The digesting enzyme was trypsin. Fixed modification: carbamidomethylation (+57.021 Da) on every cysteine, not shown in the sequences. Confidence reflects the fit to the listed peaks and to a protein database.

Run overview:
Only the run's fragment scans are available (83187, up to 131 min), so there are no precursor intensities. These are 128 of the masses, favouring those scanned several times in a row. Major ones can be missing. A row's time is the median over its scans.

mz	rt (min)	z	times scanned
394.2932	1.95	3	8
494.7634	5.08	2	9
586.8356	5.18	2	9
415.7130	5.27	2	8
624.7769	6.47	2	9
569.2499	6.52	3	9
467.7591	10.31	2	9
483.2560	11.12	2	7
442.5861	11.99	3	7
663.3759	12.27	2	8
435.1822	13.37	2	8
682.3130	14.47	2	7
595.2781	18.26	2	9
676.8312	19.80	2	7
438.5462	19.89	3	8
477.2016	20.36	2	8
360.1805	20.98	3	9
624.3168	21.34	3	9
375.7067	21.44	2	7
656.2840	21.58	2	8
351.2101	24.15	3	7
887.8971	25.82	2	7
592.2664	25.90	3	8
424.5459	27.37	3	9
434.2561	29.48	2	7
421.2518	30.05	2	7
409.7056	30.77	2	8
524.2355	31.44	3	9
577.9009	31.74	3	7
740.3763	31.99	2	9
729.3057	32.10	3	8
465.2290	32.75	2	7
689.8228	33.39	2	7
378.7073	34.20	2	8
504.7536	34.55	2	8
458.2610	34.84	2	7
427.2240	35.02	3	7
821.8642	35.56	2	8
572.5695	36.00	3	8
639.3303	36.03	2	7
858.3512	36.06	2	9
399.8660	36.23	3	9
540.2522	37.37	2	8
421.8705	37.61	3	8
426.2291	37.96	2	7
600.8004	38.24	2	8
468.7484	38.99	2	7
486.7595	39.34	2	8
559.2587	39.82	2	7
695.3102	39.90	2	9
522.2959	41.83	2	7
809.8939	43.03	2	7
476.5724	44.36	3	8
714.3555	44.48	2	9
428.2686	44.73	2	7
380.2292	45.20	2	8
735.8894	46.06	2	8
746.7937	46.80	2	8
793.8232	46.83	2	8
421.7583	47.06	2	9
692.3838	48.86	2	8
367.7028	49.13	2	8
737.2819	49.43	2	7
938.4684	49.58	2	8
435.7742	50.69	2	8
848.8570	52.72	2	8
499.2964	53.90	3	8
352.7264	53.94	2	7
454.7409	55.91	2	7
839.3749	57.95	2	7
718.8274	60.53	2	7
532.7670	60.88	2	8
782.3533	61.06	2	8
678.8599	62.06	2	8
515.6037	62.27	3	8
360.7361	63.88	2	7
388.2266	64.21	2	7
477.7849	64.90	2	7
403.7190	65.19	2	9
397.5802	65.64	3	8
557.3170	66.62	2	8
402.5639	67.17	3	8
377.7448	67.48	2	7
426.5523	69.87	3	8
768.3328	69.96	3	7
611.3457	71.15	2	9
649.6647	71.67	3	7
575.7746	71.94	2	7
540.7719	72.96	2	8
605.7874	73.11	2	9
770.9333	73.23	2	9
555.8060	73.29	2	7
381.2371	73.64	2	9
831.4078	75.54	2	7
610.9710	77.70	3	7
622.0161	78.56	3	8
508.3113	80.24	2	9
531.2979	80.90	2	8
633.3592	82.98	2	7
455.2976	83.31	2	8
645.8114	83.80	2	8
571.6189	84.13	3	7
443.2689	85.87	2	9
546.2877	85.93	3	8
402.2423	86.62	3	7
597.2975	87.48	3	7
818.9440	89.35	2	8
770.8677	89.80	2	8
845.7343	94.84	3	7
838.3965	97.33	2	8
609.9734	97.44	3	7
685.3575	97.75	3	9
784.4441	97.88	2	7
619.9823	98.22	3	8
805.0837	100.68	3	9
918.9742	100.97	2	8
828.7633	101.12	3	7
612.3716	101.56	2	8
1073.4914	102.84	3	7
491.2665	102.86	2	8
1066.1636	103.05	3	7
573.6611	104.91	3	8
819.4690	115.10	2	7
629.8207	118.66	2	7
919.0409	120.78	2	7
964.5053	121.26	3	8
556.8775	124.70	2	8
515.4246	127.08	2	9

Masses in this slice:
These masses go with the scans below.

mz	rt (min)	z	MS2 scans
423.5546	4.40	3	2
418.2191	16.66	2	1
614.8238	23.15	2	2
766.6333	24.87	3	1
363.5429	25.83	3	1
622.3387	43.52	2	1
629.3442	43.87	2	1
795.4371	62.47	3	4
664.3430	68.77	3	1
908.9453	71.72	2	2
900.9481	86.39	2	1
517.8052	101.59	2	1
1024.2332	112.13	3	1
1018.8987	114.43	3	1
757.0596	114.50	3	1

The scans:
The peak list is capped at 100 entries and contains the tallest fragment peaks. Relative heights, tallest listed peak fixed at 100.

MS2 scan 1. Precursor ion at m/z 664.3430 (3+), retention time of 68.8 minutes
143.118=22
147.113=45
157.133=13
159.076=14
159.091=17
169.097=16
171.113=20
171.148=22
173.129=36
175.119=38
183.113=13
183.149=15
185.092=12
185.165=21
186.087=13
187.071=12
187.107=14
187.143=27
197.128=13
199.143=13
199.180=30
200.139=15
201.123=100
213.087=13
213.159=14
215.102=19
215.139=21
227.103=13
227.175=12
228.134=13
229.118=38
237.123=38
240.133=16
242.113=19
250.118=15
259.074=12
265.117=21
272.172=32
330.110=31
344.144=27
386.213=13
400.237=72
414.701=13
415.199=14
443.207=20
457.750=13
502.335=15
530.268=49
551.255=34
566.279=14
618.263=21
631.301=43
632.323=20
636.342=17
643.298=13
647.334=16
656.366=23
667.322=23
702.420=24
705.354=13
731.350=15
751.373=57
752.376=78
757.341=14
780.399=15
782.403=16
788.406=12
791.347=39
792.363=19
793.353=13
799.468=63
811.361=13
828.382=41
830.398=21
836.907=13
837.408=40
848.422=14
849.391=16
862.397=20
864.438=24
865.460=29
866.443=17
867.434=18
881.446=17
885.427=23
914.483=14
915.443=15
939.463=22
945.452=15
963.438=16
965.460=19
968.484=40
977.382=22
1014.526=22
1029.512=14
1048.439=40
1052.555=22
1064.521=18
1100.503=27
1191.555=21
Interpreted peaks: y1 +K at 147.113, y4 +VQK at 502.335, y6 +AE at 702.420, y7 +P at 799.468, y7^2+ at 400.237, y8 +D at 914.483, y8^2+ at 457.750, y9 +D at 1029.512, y16^2+ at 881.446, b2 +DI at 229.118, b6 at 656.366, b11 at 1191.555, a2 at 201.123
Suggested sequence: DIAKEVFGTDDPAEVQKK with an M+1 precursor - strong, 90%

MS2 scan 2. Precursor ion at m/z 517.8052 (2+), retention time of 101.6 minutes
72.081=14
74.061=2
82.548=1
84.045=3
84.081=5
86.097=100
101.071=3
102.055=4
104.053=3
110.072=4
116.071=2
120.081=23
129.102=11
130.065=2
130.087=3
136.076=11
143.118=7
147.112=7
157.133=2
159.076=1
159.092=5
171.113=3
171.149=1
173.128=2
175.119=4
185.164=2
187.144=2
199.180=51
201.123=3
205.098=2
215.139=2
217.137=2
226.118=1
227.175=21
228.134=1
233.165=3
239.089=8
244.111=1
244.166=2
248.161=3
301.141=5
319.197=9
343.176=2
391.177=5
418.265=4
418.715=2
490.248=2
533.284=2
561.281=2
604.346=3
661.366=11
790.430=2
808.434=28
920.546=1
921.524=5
Interpreted peaks: y1 +K at 147.112, y2 +T at 248.161, y3 +A at 319.197, y4 +V at 418.265, y5 +W at 604.346, y6 +G at 661.366, y7 +F at 808.434, y8 +L at 921.524, b2 +IL at 227.175, y1-H2O at 129.102, y1-NH3 at 130.087, y4-NH3^2+ at 201.123, y7-H2O at 790.430, a2 at 199.180, int VA-CO at 143.118, int VA at 171.113, int FG at 205.098, int GWV at 343.176, int FGW at 391.177, imm V at 72.081, imm T at 74.061, imm K-NH3 at 84.081, imm L/I at 86.097, imm F at 120.081, imm W at 159.092
Suggested sequence: ILFGWVATK - very strong, 99%

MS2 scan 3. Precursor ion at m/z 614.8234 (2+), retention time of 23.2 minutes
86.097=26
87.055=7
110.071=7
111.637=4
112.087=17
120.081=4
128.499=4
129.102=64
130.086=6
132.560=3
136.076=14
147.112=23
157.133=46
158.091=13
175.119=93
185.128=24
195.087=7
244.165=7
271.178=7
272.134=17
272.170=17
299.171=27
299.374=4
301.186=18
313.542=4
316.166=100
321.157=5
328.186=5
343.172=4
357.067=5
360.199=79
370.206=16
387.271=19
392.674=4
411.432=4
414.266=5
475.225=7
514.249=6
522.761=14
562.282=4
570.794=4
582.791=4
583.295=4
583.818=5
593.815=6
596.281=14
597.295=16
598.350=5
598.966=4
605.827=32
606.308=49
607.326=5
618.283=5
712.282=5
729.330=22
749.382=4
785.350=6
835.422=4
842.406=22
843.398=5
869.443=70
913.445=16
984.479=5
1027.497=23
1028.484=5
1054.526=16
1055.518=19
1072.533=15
Interpreted peaks: y1 +R at 175.119, y3 +AN at 360.199, y4 +D at 475.225, y5^2+ +R at 316.166, y9^2+ at 522.761, b2 +AL at 185.128, b3 +N at 299.171, b4 +A at 370.206, b8 at 869.443, b10 +AN at 1054.526, y1-NH3 at 158.091, y2-NH3 at 272.134, y3-NH3 at 343.172, y6-NH3 at 729.330, y7-NH3 at 842.406, y8-NH3 at 913.445, y9-NH3 at 1027.497, y9-NH3^2+ at 514.249, y10-NH3^2+ at 570.794, a2 at 157.133, a3 at 271.178, precursor-NH3^2+ at 606.308, imm L/I at 86.097, imm N at 87.055, imm R-NH3 at 112.087
Suggested sequence: ALNAIDRDANR - very strong, 99%

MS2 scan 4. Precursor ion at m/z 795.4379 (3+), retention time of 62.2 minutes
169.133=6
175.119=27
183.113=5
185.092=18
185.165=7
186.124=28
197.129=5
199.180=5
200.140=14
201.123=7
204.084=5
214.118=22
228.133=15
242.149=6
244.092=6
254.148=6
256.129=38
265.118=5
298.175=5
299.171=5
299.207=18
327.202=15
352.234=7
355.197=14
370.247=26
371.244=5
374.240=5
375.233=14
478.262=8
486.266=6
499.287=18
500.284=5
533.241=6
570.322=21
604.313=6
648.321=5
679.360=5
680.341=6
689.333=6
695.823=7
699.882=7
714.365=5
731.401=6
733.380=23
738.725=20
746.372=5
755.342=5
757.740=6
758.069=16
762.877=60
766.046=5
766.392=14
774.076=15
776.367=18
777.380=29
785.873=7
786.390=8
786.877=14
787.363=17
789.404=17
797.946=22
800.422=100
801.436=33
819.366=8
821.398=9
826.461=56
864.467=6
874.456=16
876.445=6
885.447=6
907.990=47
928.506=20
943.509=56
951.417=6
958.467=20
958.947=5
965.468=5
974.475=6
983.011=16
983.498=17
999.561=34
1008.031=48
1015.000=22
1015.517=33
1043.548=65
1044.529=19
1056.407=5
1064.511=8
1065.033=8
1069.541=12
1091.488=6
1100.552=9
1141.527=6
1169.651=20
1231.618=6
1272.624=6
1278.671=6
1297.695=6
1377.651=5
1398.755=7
Interpreted peaks: y1 +R at 175.119, y3 +LS at 375.233, y5 +ND at 604.313, y7 +PV at 800.422, y8 +K at 928.506, y9 +A at 999.561, y9^2+ at 500.284, y11 +GI at 1169.651, y13 +TQ at 1398.755, y13^2+ at 699.882, y15^2+ +PV at 797.946, y16^2+ +G at 826.461, y17^2+ +Y at 907.990, y18^2+ +A at 943.509, y19^2+ +E at 1008.031, y20^2+ +A at 1043.548, y22^3+ +GK at 757.740, b3 +LGK at 299.207, b4 +A at 370.247, b5 +E at 499.287, b6 +A at 570.322, b7 +Y at 733.380, b4-H2O at 352.234, int PV-CO at 169.133, int VT-H2O at 183.113, int GK at 186.124, int PV at 197.129, int KA at 200.140, int VT at 201.123, int VN at 214.118, int GIA at 242.149, int GPV at 254.148, int PVT at 298.175, int QGI at 299.171, int GPVT at 355.197, y22^3+ M+1 at 758.069
Suggested sequence: LGKAEAYGPVTQGIAKPVNDLSR - very strong, 99%

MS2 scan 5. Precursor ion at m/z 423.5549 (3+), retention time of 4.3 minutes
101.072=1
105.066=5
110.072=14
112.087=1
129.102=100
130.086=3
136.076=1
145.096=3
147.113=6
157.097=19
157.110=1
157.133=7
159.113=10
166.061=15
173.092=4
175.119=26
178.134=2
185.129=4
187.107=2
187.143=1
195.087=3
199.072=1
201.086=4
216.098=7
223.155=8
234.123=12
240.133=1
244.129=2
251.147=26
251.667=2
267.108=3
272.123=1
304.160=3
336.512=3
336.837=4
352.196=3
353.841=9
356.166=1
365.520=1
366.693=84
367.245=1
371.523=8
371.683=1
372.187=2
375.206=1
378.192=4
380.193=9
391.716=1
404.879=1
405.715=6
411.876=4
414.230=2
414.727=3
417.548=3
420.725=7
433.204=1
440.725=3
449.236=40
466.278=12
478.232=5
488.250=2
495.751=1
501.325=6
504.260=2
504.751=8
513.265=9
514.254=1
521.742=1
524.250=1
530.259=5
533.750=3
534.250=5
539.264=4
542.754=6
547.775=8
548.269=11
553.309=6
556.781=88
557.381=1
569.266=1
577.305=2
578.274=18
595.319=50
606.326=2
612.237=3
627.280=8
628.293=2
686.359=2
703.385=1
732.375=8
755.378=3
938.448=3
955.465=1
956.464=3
Interpreted peaks: y1 +R at 175.119, y4 +AVR at 501.325, y6 +SD at 703.385, y6^2+ at 352.196, y7^2+ +H at 420.725, y8^2+ +G at 449.236, y9^2+ +Q at 513.265, y10^2+ +S at 556.781, y10^3+ at 371.523, b2 +GV at 157.097, b3 +S at 244.129, b4 +Q at 372.187, b11^2+ at 547.775, y1-H2O at 157.110, y6-NH3 at 686.359, y8-NH3^2+ at 440.725, y9-H2O^2+ at 504.260, y9-NH3^2+ at 504.751, y10-NH3^2+ at 548.269, a2 at 129.102, precursor-H2O^3+ at 417.548, int VS-CO at 159.113, int VS at 187.107, int GH at 195.087, int SQ at 216.098, imm Q at 101.072, imm H at 110.072, imm R-NH3 at 112.087
Suggested sequence: GVSQGHSDAVRR - very strong, 99%

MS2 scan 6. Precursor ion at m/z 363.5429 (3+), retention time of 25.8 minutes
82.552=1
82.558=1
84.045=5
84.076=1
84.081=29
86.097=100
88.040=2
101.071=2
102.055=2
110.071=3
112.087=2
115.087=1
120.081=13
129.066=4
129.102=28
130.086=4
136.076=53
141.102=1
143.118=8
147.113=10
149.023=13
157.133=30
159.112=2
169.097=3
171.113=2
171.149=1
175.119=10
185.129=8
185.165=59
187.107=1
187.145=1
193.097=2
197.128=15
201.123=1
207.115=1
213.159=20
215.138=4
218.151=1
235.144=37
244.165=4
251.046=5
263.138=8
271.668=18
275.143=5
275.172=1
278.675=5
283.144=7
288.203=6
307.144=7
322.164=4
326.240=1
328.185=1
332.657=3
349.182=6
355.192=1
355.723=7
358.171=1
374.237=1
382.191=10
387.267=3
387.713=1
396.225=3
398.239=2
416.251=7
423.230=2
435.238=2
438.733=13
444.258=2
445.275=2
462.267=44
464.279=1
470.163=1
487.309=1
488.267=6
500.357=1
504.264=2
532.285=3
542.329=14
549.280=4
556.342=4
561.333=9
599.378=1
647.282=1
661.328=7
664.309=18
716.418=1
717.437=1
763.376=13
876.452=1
Interpreted peaks: y1 +K at 147.113, y2 +C at 307.144, y3 +K at 435.238, y4 +N at 549.280, y4^2+ at 275.143, y5 +D at 664.309, y5^2+ at 332.657, y6 +V at 763.376, y6^2+ at 382.191, y7 +L at 876.452, y7^2+ at 438.733, y8^2+ +V at 488.267, b2 +IV at 213.159, b3 +L at 326.240, y1-H2O at 129.102, y1-NH3 at 130.086, y5-NH3 at 647.282, a2 at 185.165, int LVD at 328.185, int DNK at 358.171, imm K-NH3 at 84.081, imm L/I at 86.097, imm D at 88.040
Suggested sequence: IVLVDNKCK - very strong, 99%

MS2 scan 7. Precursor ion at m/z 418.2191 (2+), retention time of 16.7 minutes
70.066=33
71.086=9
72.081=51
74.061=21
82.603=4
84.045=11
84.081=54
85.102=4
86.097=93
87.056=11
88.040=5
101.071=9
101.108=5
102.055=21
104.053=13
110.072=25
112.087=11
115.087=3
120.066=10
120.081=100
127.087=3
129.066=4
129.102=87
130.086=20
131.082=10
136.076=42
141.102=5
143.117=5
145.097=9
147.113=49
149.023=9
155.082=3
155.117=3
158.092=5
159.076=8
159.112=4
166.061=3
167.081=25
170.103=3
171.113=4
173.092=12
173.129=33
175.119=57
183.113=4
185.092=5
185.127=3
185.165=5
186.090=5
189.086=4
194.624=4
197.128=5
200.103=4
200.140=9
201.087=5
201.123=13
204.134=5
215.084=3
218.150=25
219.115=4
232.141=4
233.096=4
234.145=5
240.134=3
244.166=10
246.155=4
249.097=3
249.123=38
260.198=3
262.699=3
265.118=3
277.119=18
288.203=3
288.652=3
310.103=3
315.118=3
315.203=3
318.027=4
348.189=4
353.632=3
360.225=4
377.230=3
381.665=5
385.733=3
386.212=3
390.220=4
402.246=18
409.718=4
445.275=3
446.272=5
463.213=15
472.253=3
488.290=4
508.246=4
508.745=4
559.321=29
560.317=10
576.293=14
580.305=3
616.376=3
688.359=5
Interpreted peaks: y1 +K at 147.113, y2 +A at 218.150, y4 +AA at 360.225, y6 +AQ at 559.321, y7 +E at 688.359, b2 +FE at 277.119, y1-H2O at 129.102, y1-NH3 at 130.086, y2-H2O at 200.140, y2-NH3 at 201.123, a2 at 249.123, imm E-H2O at 84.045, imm K-NH3 at 84.081, imm Q at 101.071, imm K at 101.108, imm E at 102.055, imm F at 120.081
Suggested sequence: FEAQAAAK - very strong, 98%

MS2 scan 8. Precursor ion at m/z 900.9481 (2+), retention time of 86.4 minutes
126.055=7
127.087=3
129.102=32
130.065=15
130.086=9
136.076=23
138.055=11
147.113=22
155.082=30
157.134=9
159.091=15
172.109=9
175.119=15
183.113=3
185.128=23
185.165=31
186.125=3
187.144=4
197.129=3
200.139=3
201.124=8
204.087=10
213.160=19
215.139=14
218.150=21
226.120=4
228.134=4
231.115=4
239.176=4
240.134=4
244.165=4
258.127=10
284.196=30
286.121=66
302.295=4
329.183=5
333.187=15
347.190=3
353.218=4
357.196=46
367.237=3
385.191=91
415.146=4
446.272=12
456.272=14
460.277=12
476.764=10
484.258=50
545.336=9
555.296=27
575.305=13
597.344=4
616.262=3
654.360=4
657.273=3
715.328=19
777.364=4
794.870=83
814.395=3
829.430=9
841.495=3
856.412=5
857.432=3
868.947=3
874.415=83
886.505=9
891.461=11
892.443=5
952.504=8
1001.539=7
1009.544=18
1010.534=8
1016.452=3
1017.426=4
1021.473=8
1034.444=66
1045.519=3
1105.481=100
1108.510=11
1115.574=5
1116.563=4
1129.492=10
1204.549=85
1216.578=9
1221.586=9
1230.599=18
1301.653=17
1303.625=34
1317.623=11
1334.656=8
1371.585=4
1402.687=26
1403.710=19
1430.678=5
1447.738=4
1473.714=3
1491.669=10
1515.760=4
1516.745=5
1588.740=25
Interpreted peaks: y1 +K at 147.113, y2 +A at 218.150, y3 +E at 347.190, y4 +I at 460.277, y5 +D at 575.305, y7 +SD at 777.364, y8 +P at 874.415, y9 +C at 1034.444, y10 +A at 1105.481, y11 +V at 1204.549, y12 +V at 1303.625, y14 +GM at 1491.669, y15 +P at 1588.740, y15^2+ at 794.870, b2 +VI at 213.160, b4 +PG at 367.237, b6 +MV at 597.344, y1-H2O at 129.102, y1-NH3 at 130.086, y2-H2O at 200.139, y2-NH3 at 201.124, y3-H2O at 329.183, y8-H2O at 856.412, y9-NH3 at 1017.426, a2 at 185.165, precursor-NH3^2+ at 892.443, int PG-CO at 127.087, int PG at 155.082, int MV at 231.115, int PGM at 286.121, int PGMV at 385.191, int PSDD at 415.146, int PGMVV at 484.258, int PGMVVA at 555.296, int PSDDIE at 657.273
Suggested sequence: VIPGMVVACPSDDIEAK - very strong, 99%

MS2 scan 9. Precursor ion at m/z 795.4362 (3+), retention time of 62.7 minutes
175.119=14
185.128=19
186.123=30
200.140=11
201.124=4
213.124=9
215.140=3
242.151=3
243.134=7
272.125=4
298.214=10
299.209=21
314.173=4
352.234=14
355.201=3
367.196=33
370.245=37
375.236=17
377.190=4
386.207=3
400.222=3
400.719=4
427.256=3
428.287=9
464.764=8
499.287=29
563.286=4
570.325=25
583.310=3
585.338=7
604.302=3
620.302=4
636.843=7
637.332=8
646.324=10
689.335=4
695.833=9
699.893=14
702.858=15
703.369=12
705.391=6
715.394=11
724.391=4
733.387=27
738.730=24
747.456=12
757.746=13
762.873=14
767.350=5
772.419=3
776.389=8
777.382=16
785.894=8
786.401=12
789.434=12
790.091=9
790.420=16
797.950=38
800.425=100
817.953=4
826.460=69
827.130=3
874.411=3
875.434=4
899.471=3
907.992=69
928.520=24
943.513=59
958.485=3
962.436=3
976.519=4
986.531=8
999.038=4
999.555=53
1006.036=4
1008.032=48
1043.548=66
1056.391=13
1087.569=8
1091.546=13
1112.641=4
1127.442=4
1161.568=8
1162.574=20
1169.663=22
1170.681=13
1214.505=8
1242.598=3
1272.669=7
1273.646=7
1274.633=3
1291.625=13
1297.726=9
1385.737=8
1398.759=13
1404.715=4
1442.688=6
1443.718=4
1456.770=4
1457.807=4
Same precursor as scan 4. Recurring here: scan 4's y13^2+, y15^2+, y16^2+, y17^2+, y18^2+, y19^2+, y20^2+ and y22^3+.
Interpreted peaks: y1 +R at 175.119, y3 +LS at 375.236, y5 +ND at 604.302, y6 +V at 703.369, y7 +P at 800.425, y7^2+ at 400.719, y8 +K at 928.520, y8^2+ at 464.764, y9 +A at 999.555, y10 +I at 1112.641, y11 +G at 1169.663, y11^2+ at 585.338, y12 +Q at 1297.726, y13 +T at 1398.759, y13^2+ at 699.893, y15^2+ +PV at 797.950, y16^2+ +G at 826.460, y17^2+ +Y at 907.992, y18^2+ +A at 943.513, y19^2+ +E at 1008.032, y20^2+ +A at 1043.548, y21^3+ +K at 738.730, y22^3+ +G at 757.746, b3 +LGK at 299.209, b4 +A at 370.245, b5 +E at 499.287, b6 +A at 570.325, b7 +Y at 733.387, b7^2+ at 367.196, b8 +G at 790.420, b10 +PV at 986.531, b11 +T at 1087.569, b13 +QG at 1272.669, b14 +I at 1385.737, b15 +A at 1456.770, y16-NH3^2+ at 817.953, y17-NH3^2+ at 899.471, y19-H2O^2+ at 999.038, b4-H2O at 352.234, a7 at 705.391, precursor-H2O^3+ at 789.434, int IA at 185.128, int GK at 186.123, int KA at 200.140, int VT at 201.124, int GIA at 242.151, int AEA at 272.125, int GKAE at 386.207, int KAEA at 400.222
Suggested sequence: LGKAEAYGPVTQGIAKPVNDLSR - very strong, 99%

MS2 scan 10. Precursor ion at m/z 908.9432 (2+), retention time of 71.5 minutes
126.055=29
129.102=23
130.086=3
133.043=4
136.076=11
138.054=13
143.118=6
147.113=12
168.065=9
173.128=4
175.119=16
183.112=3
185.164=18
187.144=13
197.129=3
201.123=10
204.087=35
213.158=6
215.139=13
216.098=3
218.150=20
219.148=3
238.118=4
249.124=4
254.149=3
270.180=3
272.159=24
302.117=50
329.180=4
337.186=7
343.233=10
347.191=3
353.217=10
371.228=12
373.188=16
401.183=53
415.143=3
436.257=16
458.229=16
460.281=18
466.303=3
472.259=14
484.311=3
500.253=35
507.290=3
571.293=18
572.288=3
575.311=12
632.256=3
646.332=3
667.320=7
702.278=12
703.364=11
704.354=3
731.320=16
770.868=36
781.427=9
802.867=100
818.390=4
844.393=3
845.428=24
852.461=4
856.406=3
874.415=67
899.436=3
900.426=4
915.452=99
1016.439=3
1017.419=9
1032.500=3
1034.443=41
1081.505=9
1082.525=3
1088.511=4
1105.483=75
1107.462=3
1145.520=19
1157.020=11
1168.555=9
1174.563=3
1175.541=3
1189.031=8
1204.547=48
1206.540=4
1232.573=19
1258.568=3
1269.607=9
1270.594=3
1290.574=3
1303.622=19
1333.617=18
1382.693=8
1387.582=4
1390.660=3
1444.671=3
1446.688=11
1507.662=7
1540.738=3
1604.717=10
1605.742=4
Compared with scan 8, the neutral mass is about 15.99 Da heavier. Shared peaks include scan 8's y3, y4, y5, y8, y9, y10, y11 and y12. Shifted by that mass, divided by the ion's charge: that scan's y14 to 1507.662, y15 to 1604.717, y15^2+ to 802.867.
Interpreted peaks: y1 +K at 147.113, y2 +A at 218.150, y3 +E at 347.191, y4 +I at 460.281, y5 +D at 575.311, y8 +PSD at 874.415, y9 +C at 1034.443, y10 +A at 1105.483, y11 +V at 1204.547, y12 +V at 1303.622, y14 +GM[+15.9949] at 1507.662, y15 +P at 1604.717, y15^2+ at 802.867, b2 +VI at 213.158, y1-H2O at 129.102, y1-NH3 at 130.086, y2-NH3 at 201.123, y3-H2O at 329.180, y8-H2O at 856.406, y9-H2O at 1016.439, y9-NH3 at 1017.419, y15-CH4SO at 1540.738, y15-CH4SO^2+ at 770.868, a2 at 185.164, precursor-NH3^2+ at 900.426, int VVA at 270.180, int PGM[+15.9949] at 302.117, int PGM[+15.9949]V at 401.183, int PSDD at 415.143, int PGM[+15.9949]VV at 500.253, int PGM[+15.9949]VVA at 571.293, imm C(cam) at 133.043
Suggested sequence: VIPGM[+15.9949]VVACPSDDIEAK - very strong, 99%
Likely also present: TIGVLTSGGDAPGM[+15.9949]NAAIR (2+), giving y1 at 175.119, b2 at 215.139, b3 at 272.159, b4 at 371.228, b5 at 484.311, y8 at 845.428, y11 at 1088.511, y13 at 1232.573, y14 at 1333.617

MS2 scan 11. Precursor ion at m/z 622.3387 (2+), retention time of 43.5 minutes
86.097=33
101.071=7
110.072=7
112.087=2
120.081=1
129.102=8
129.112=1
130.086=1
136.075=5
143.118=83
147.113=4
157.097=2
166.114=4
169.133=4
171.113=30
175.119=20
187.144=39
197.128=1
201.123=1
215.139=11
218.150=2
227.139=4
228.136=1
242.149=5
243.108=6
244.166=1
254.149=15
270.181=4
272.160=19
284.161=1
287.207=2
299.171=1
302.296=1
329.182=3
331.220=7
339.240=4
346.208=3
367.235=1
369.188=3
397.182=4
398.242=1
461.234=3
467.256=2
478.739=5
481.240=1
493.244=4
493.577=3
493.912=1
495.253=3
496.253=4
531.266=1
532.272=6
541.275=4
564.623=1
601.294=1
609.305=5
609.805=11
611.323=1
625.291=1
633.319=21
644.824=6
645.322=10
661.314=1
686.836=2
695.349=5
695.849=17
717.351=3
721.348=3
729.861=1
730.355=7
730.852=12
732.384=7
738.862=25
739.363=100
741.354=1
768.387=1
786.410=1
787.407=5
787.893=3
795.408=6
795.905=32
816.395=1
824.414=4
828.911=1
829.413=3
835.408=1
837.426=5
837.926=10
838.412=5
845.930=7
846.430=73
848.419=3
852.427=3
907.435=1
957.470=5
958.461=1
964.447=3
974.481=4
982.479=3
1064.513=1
Interpreted peaks: y1 +K at 147.113, y2 +A at 218.150, y3 +Q at 346.208, y4 +D at 461.234, y5 +A at 532.272, y6 +T at 633.319, y7 +V at 732.384, y8 +N at 846.430, y9 +Q at 974.481, b2 +VG at 157.097, b3 +L at 270.181, b4 +Q at 398.242, y1-NH3 at 130.086, y2-NH3 at 201.123, y3-NH3 at 329.182, y9-NH3 at 957.470, y9-H2O^2+ at 478.739, b5-NH3 at 495.253, a2 at 129.102, int VTA-H2O at 254.149, int VTA at 272.160, int GLQ at 299.171, imm L/I at 86.097, imm Q at 101.071
Suggested sequence: VGLQNVTADQAK - very strong, 99%

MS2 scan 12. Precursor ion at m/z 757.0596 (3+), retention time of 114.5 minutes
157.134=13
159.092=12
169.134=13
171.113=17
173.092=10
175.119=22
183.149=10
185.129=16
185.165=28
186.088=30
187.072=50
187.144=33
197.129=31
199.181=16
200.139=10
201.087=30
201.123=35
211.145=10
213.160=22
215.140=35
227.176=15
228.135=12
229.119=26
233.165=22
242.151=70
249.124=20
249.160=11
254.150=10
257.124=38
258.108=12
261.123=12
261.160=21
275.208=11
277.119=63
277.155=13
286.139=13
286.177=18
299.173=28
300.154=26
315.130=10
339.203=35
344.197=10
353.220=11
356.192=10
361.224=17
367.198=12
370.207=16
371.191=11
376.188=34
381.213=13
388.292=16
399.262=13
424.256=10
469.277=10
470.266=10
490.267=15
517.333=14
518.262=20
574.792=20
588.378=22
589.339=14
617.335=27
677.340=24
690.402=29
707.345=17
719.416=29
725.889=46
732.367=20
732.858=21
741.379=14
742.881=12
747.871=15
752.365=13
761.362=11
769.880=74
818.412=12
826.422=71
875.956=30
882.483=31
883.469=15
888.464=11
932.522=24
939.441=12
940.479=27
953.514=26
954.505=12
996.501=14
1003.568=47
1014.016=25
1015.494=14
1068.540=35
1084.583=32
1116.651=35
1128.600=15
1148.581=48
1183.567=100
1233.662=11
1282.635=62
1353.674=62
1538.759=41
Interpreted peaks: y2 +KK at 275.208, y3 +L at 388.292, y4 +E at 517.333, y5 +A at 588.378, y6 +M at 719.416, y7 +Y at 882.483, y8 +A at 953.514, y9 +D at 1068.540, y10 +D at 1183.567, y11 +V at 1282.635, y12 +A at 1353.674, y12^2+ at 677.340, y14 +GQ at 1538.759, y14^2+ at 769.880, y15^2+ +I at 826.422, y16^2+ +V at 875.956, y17^2+ +E at 940.479, y18^2+ +F at 1014.016, b3 +AGL at 242.151, b5 +FE at 518.262, b6 +V at 617.335, y5-NH3^2+ at 286.177, y13-H2O^2+ at 732.367, y13-NH3^2+ at 732.858, y14-NH3^2+ at 761.362, a5 at 490.267, a6 at 589.339, int GQA at 257.124, int AVD at 286.139, int IGQ at 299.173, int GQAV at 356.192, int IGQA at 370.207, int FEV at 376.188
Suggested sequence: AGLFEVIGQAVDDAYMAELKK with an M+1 precursor - very strong, 99%

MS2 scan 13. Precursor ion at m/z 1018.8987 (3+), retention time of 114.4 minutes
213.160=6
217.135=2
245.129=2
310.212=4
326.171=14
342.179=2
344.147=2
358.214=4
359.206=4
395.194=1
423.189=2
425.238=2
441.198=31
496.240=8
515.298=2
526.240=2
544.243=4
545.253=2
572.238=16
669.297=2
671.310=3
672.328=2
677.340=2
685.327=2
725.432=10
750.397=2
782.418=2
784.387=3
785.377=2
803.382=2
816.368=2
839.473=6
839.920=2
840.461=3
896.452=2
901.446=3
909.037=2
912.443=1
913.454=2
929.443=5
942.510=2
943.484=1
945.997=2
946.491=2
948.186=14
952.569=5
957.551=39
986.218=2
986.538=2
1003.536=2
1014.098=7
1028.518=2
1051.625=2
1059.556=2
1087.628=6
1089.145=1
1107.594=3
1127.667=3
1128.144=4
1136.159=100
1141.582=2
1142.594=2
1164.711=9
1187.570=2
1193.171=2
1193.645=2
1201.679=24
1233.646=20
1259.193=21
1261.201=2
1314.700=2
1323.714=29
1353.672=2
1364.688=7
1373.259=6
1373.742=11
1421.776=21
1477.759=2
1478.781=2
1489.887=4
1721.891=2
Interpreted peaks: y3 +PSR at 359.206, y5 +GV at 515.298, y7 +PL at 725.432, y8 +N at 839.473, y9 +L at 952.569, y10 +V at 1051.625, y11 +I at 1164.711, y14 +PLD at 1489.887, y17^2+ +NGR at 909.037, y18^2+ +P at 957.551, y19^2+ +L at 1014.098, y20^2+ +F at 1087.628, y21^2+ +P at 1136.159, y22^2+ +M at 1201.679, y23^2+ +D at 1259.193, y24^2+ +E at 1323.714, y25^2+ +V at 1373.259, y26^2+ +P at 1421.776, y26^3+ at 948.186, b2 +VL at 213.160, b3 +P at 310.212, b7 at 784.387, b9 +PF at 1028.518, b10 +L at 1141.582, b17^2+ at 945.997, y2-NH3 at 245.129, y3-NH3 at 342.179, y21-NH3^2+ at 1127.667, y22-NH3^2+ at 1193.171, y24-H2O^2+ at 1314.700, int PVE at 326.171, int VED at 344.147, int PFL at 358.214, int PVED at 441.198, int PVEDM at 572.238, int PVEDMP at 669.297, b17^2+ M+1 at 946.491, b10 M+1 at 1142.594
Suggested sequence: VLPVEDMPFLPNGRPLDIVLNPLGVPSR - very strong, 99%

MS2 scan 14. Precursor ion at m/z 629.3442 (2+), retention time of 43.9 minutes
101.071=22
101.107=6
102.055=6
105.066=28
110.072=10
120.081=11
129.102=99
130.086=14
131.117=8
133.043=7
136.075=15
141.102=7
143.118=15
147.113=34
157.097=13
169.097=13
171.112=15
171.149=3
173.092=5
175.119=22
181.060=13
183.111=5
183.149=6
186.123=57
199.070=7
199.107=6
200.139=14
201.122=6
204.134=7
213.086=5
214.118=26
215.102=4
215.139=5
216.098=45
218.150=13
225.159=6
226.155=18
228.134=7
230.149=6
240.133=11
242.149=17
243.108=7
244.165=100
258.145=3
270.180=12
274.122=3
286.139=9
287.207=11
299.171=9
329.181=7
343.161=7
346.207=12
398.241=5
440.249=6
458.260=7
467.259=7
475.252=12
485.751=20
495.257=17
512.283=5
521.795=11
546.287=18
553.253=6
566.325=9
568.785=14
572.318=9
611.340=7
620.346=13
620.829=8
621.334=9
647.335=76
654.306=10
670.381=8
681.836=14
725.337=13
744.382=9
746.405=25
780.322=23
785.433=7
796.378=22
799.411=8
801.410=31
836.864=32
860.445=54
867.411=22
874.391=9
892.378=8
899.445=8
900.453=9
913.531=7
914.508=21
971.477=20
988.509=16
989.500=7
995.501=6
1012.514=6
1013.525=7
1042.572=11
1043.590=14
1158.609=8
Interpreted peaks: nothing assigned
Suggested sequence: unassigned

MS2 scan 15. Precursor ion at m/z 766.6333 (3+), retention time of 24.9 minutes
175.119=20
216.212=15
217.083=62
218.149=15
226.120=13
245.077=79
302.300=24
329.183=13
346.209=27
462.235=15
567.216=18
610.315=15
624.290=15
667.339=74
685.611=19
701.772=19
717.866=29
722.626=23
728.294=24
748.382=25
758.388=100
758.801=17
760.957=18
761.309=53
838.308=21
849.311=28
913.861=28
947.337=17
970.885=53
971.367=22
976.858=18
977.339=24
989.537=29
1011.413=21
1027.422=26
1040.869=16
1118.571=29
Interpreted peaks: nothing assigned
Suggested sequence: unknown

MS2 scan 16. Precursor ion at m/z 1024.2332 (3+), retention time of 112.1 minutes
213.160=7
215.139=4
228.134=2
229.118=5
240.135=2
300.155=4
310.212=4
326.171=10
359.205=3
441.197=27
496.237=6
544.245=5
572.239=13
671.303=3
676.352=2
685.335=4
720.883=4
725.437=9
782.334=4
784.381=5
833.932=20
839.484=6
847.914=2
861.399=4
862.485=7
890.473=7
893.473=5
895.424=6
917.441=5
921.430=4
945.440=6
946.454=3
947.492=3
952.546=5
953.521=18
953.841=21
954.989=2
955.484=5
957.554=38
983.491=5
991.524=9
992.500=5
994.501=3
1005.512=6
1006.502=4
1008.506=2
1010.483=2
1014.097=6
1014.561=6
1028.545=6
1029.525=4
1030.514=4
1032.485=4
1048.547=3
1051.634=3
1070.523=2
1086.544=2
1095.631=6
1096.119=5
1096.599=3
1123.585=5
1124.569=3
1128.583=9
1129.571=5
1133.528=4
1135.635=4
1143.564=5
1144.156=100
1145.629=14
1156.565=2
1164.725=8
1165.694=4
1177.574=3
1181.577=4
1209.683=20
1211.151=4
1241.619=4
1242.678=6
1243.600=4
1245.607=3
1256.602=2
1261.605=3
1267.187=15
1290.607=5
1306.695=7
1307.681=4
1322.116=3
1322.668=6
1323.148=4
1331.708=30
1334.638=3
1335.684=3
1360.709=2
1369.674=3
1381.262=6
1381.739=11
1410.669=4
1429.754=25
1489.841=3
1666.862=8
Compared with scan 13, this peptide measures about 16.00 Da heavier. The peaks in common include that scan's b3, y3, y7, y8, y10, y11, y18^2+ and y19^2+. Moved by the same mass, divided by the ion's charge: scan 13's y22^2+ to 1209.683, y23^2+ to 1267.187, y24^2+ to 1331.708, y25^2+ to 1381.262, y26^2+ to 1429.754.
Interpreted peaks: y3 +PSR at 359.205, y7 at 725.437, y8 +N at 839.484, y9 +L at 952.546, y10 +V at 1051.634, y11 +I at 1164.725, y18^2+ at 957.554, y19^2+ +L at 1014.097, y22^2+ +M[+15.9949]PF at 1209.683, y23^2+ +D at 1267.187, y24^2+ +E at 1331.708, y25^2+ +V at 1381.262, y26^2+ +P at 1429.754, y26^3+ at 953.521, b2 +VL at 213.160, b3 +P at 310.212, int PVE at 326.171, int PVED at 441.197
Suggested sequence: VLPVEDM[+15.9949]PFLPNGRPLDIVLNPLGVPSR - moderate, 80%; else VLPVEDMP[+15.9949]FLPNGRPLDIVLNPLGVPSR - very weak, 10%
Too few site-determining ions to place the modification firmly.

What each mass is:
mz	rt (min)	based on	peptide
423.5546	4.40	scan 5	GVSQGHSDAVRR
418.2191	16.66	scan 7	FEAQAAAK
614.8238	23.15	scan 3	ALNAIDRDANR
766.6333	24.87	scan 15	not assigned
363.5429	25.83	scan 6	IVLVDNKCK
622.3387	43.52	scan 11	VGLQNVTADQAK
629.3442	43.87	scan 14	not assigned
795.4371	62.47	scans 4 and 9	LGKAEAYGPVTQGIAKPVNDLSR
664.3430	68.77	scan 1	DIAKEVFGTDDPAEVQKK with an M+1 precursor
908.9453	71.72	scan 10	VIPGM[+15.9949]VVACPSDDIEAK
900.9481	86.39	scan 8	VIPGMVVACPSDDIEAK
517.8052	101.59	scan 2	ILFGWVATK
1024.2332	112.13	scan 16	VLPVEDM[+15.9949]PFLPNGRPLDIVLNPLGVPSR (site uncertain)
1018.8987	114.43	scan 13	VLPVEDMPFLPNGRPLDIVLNPLGVPSR
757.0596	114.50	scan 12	AGLFEVIGQAVDDAYMAELKK with an M+1 precursor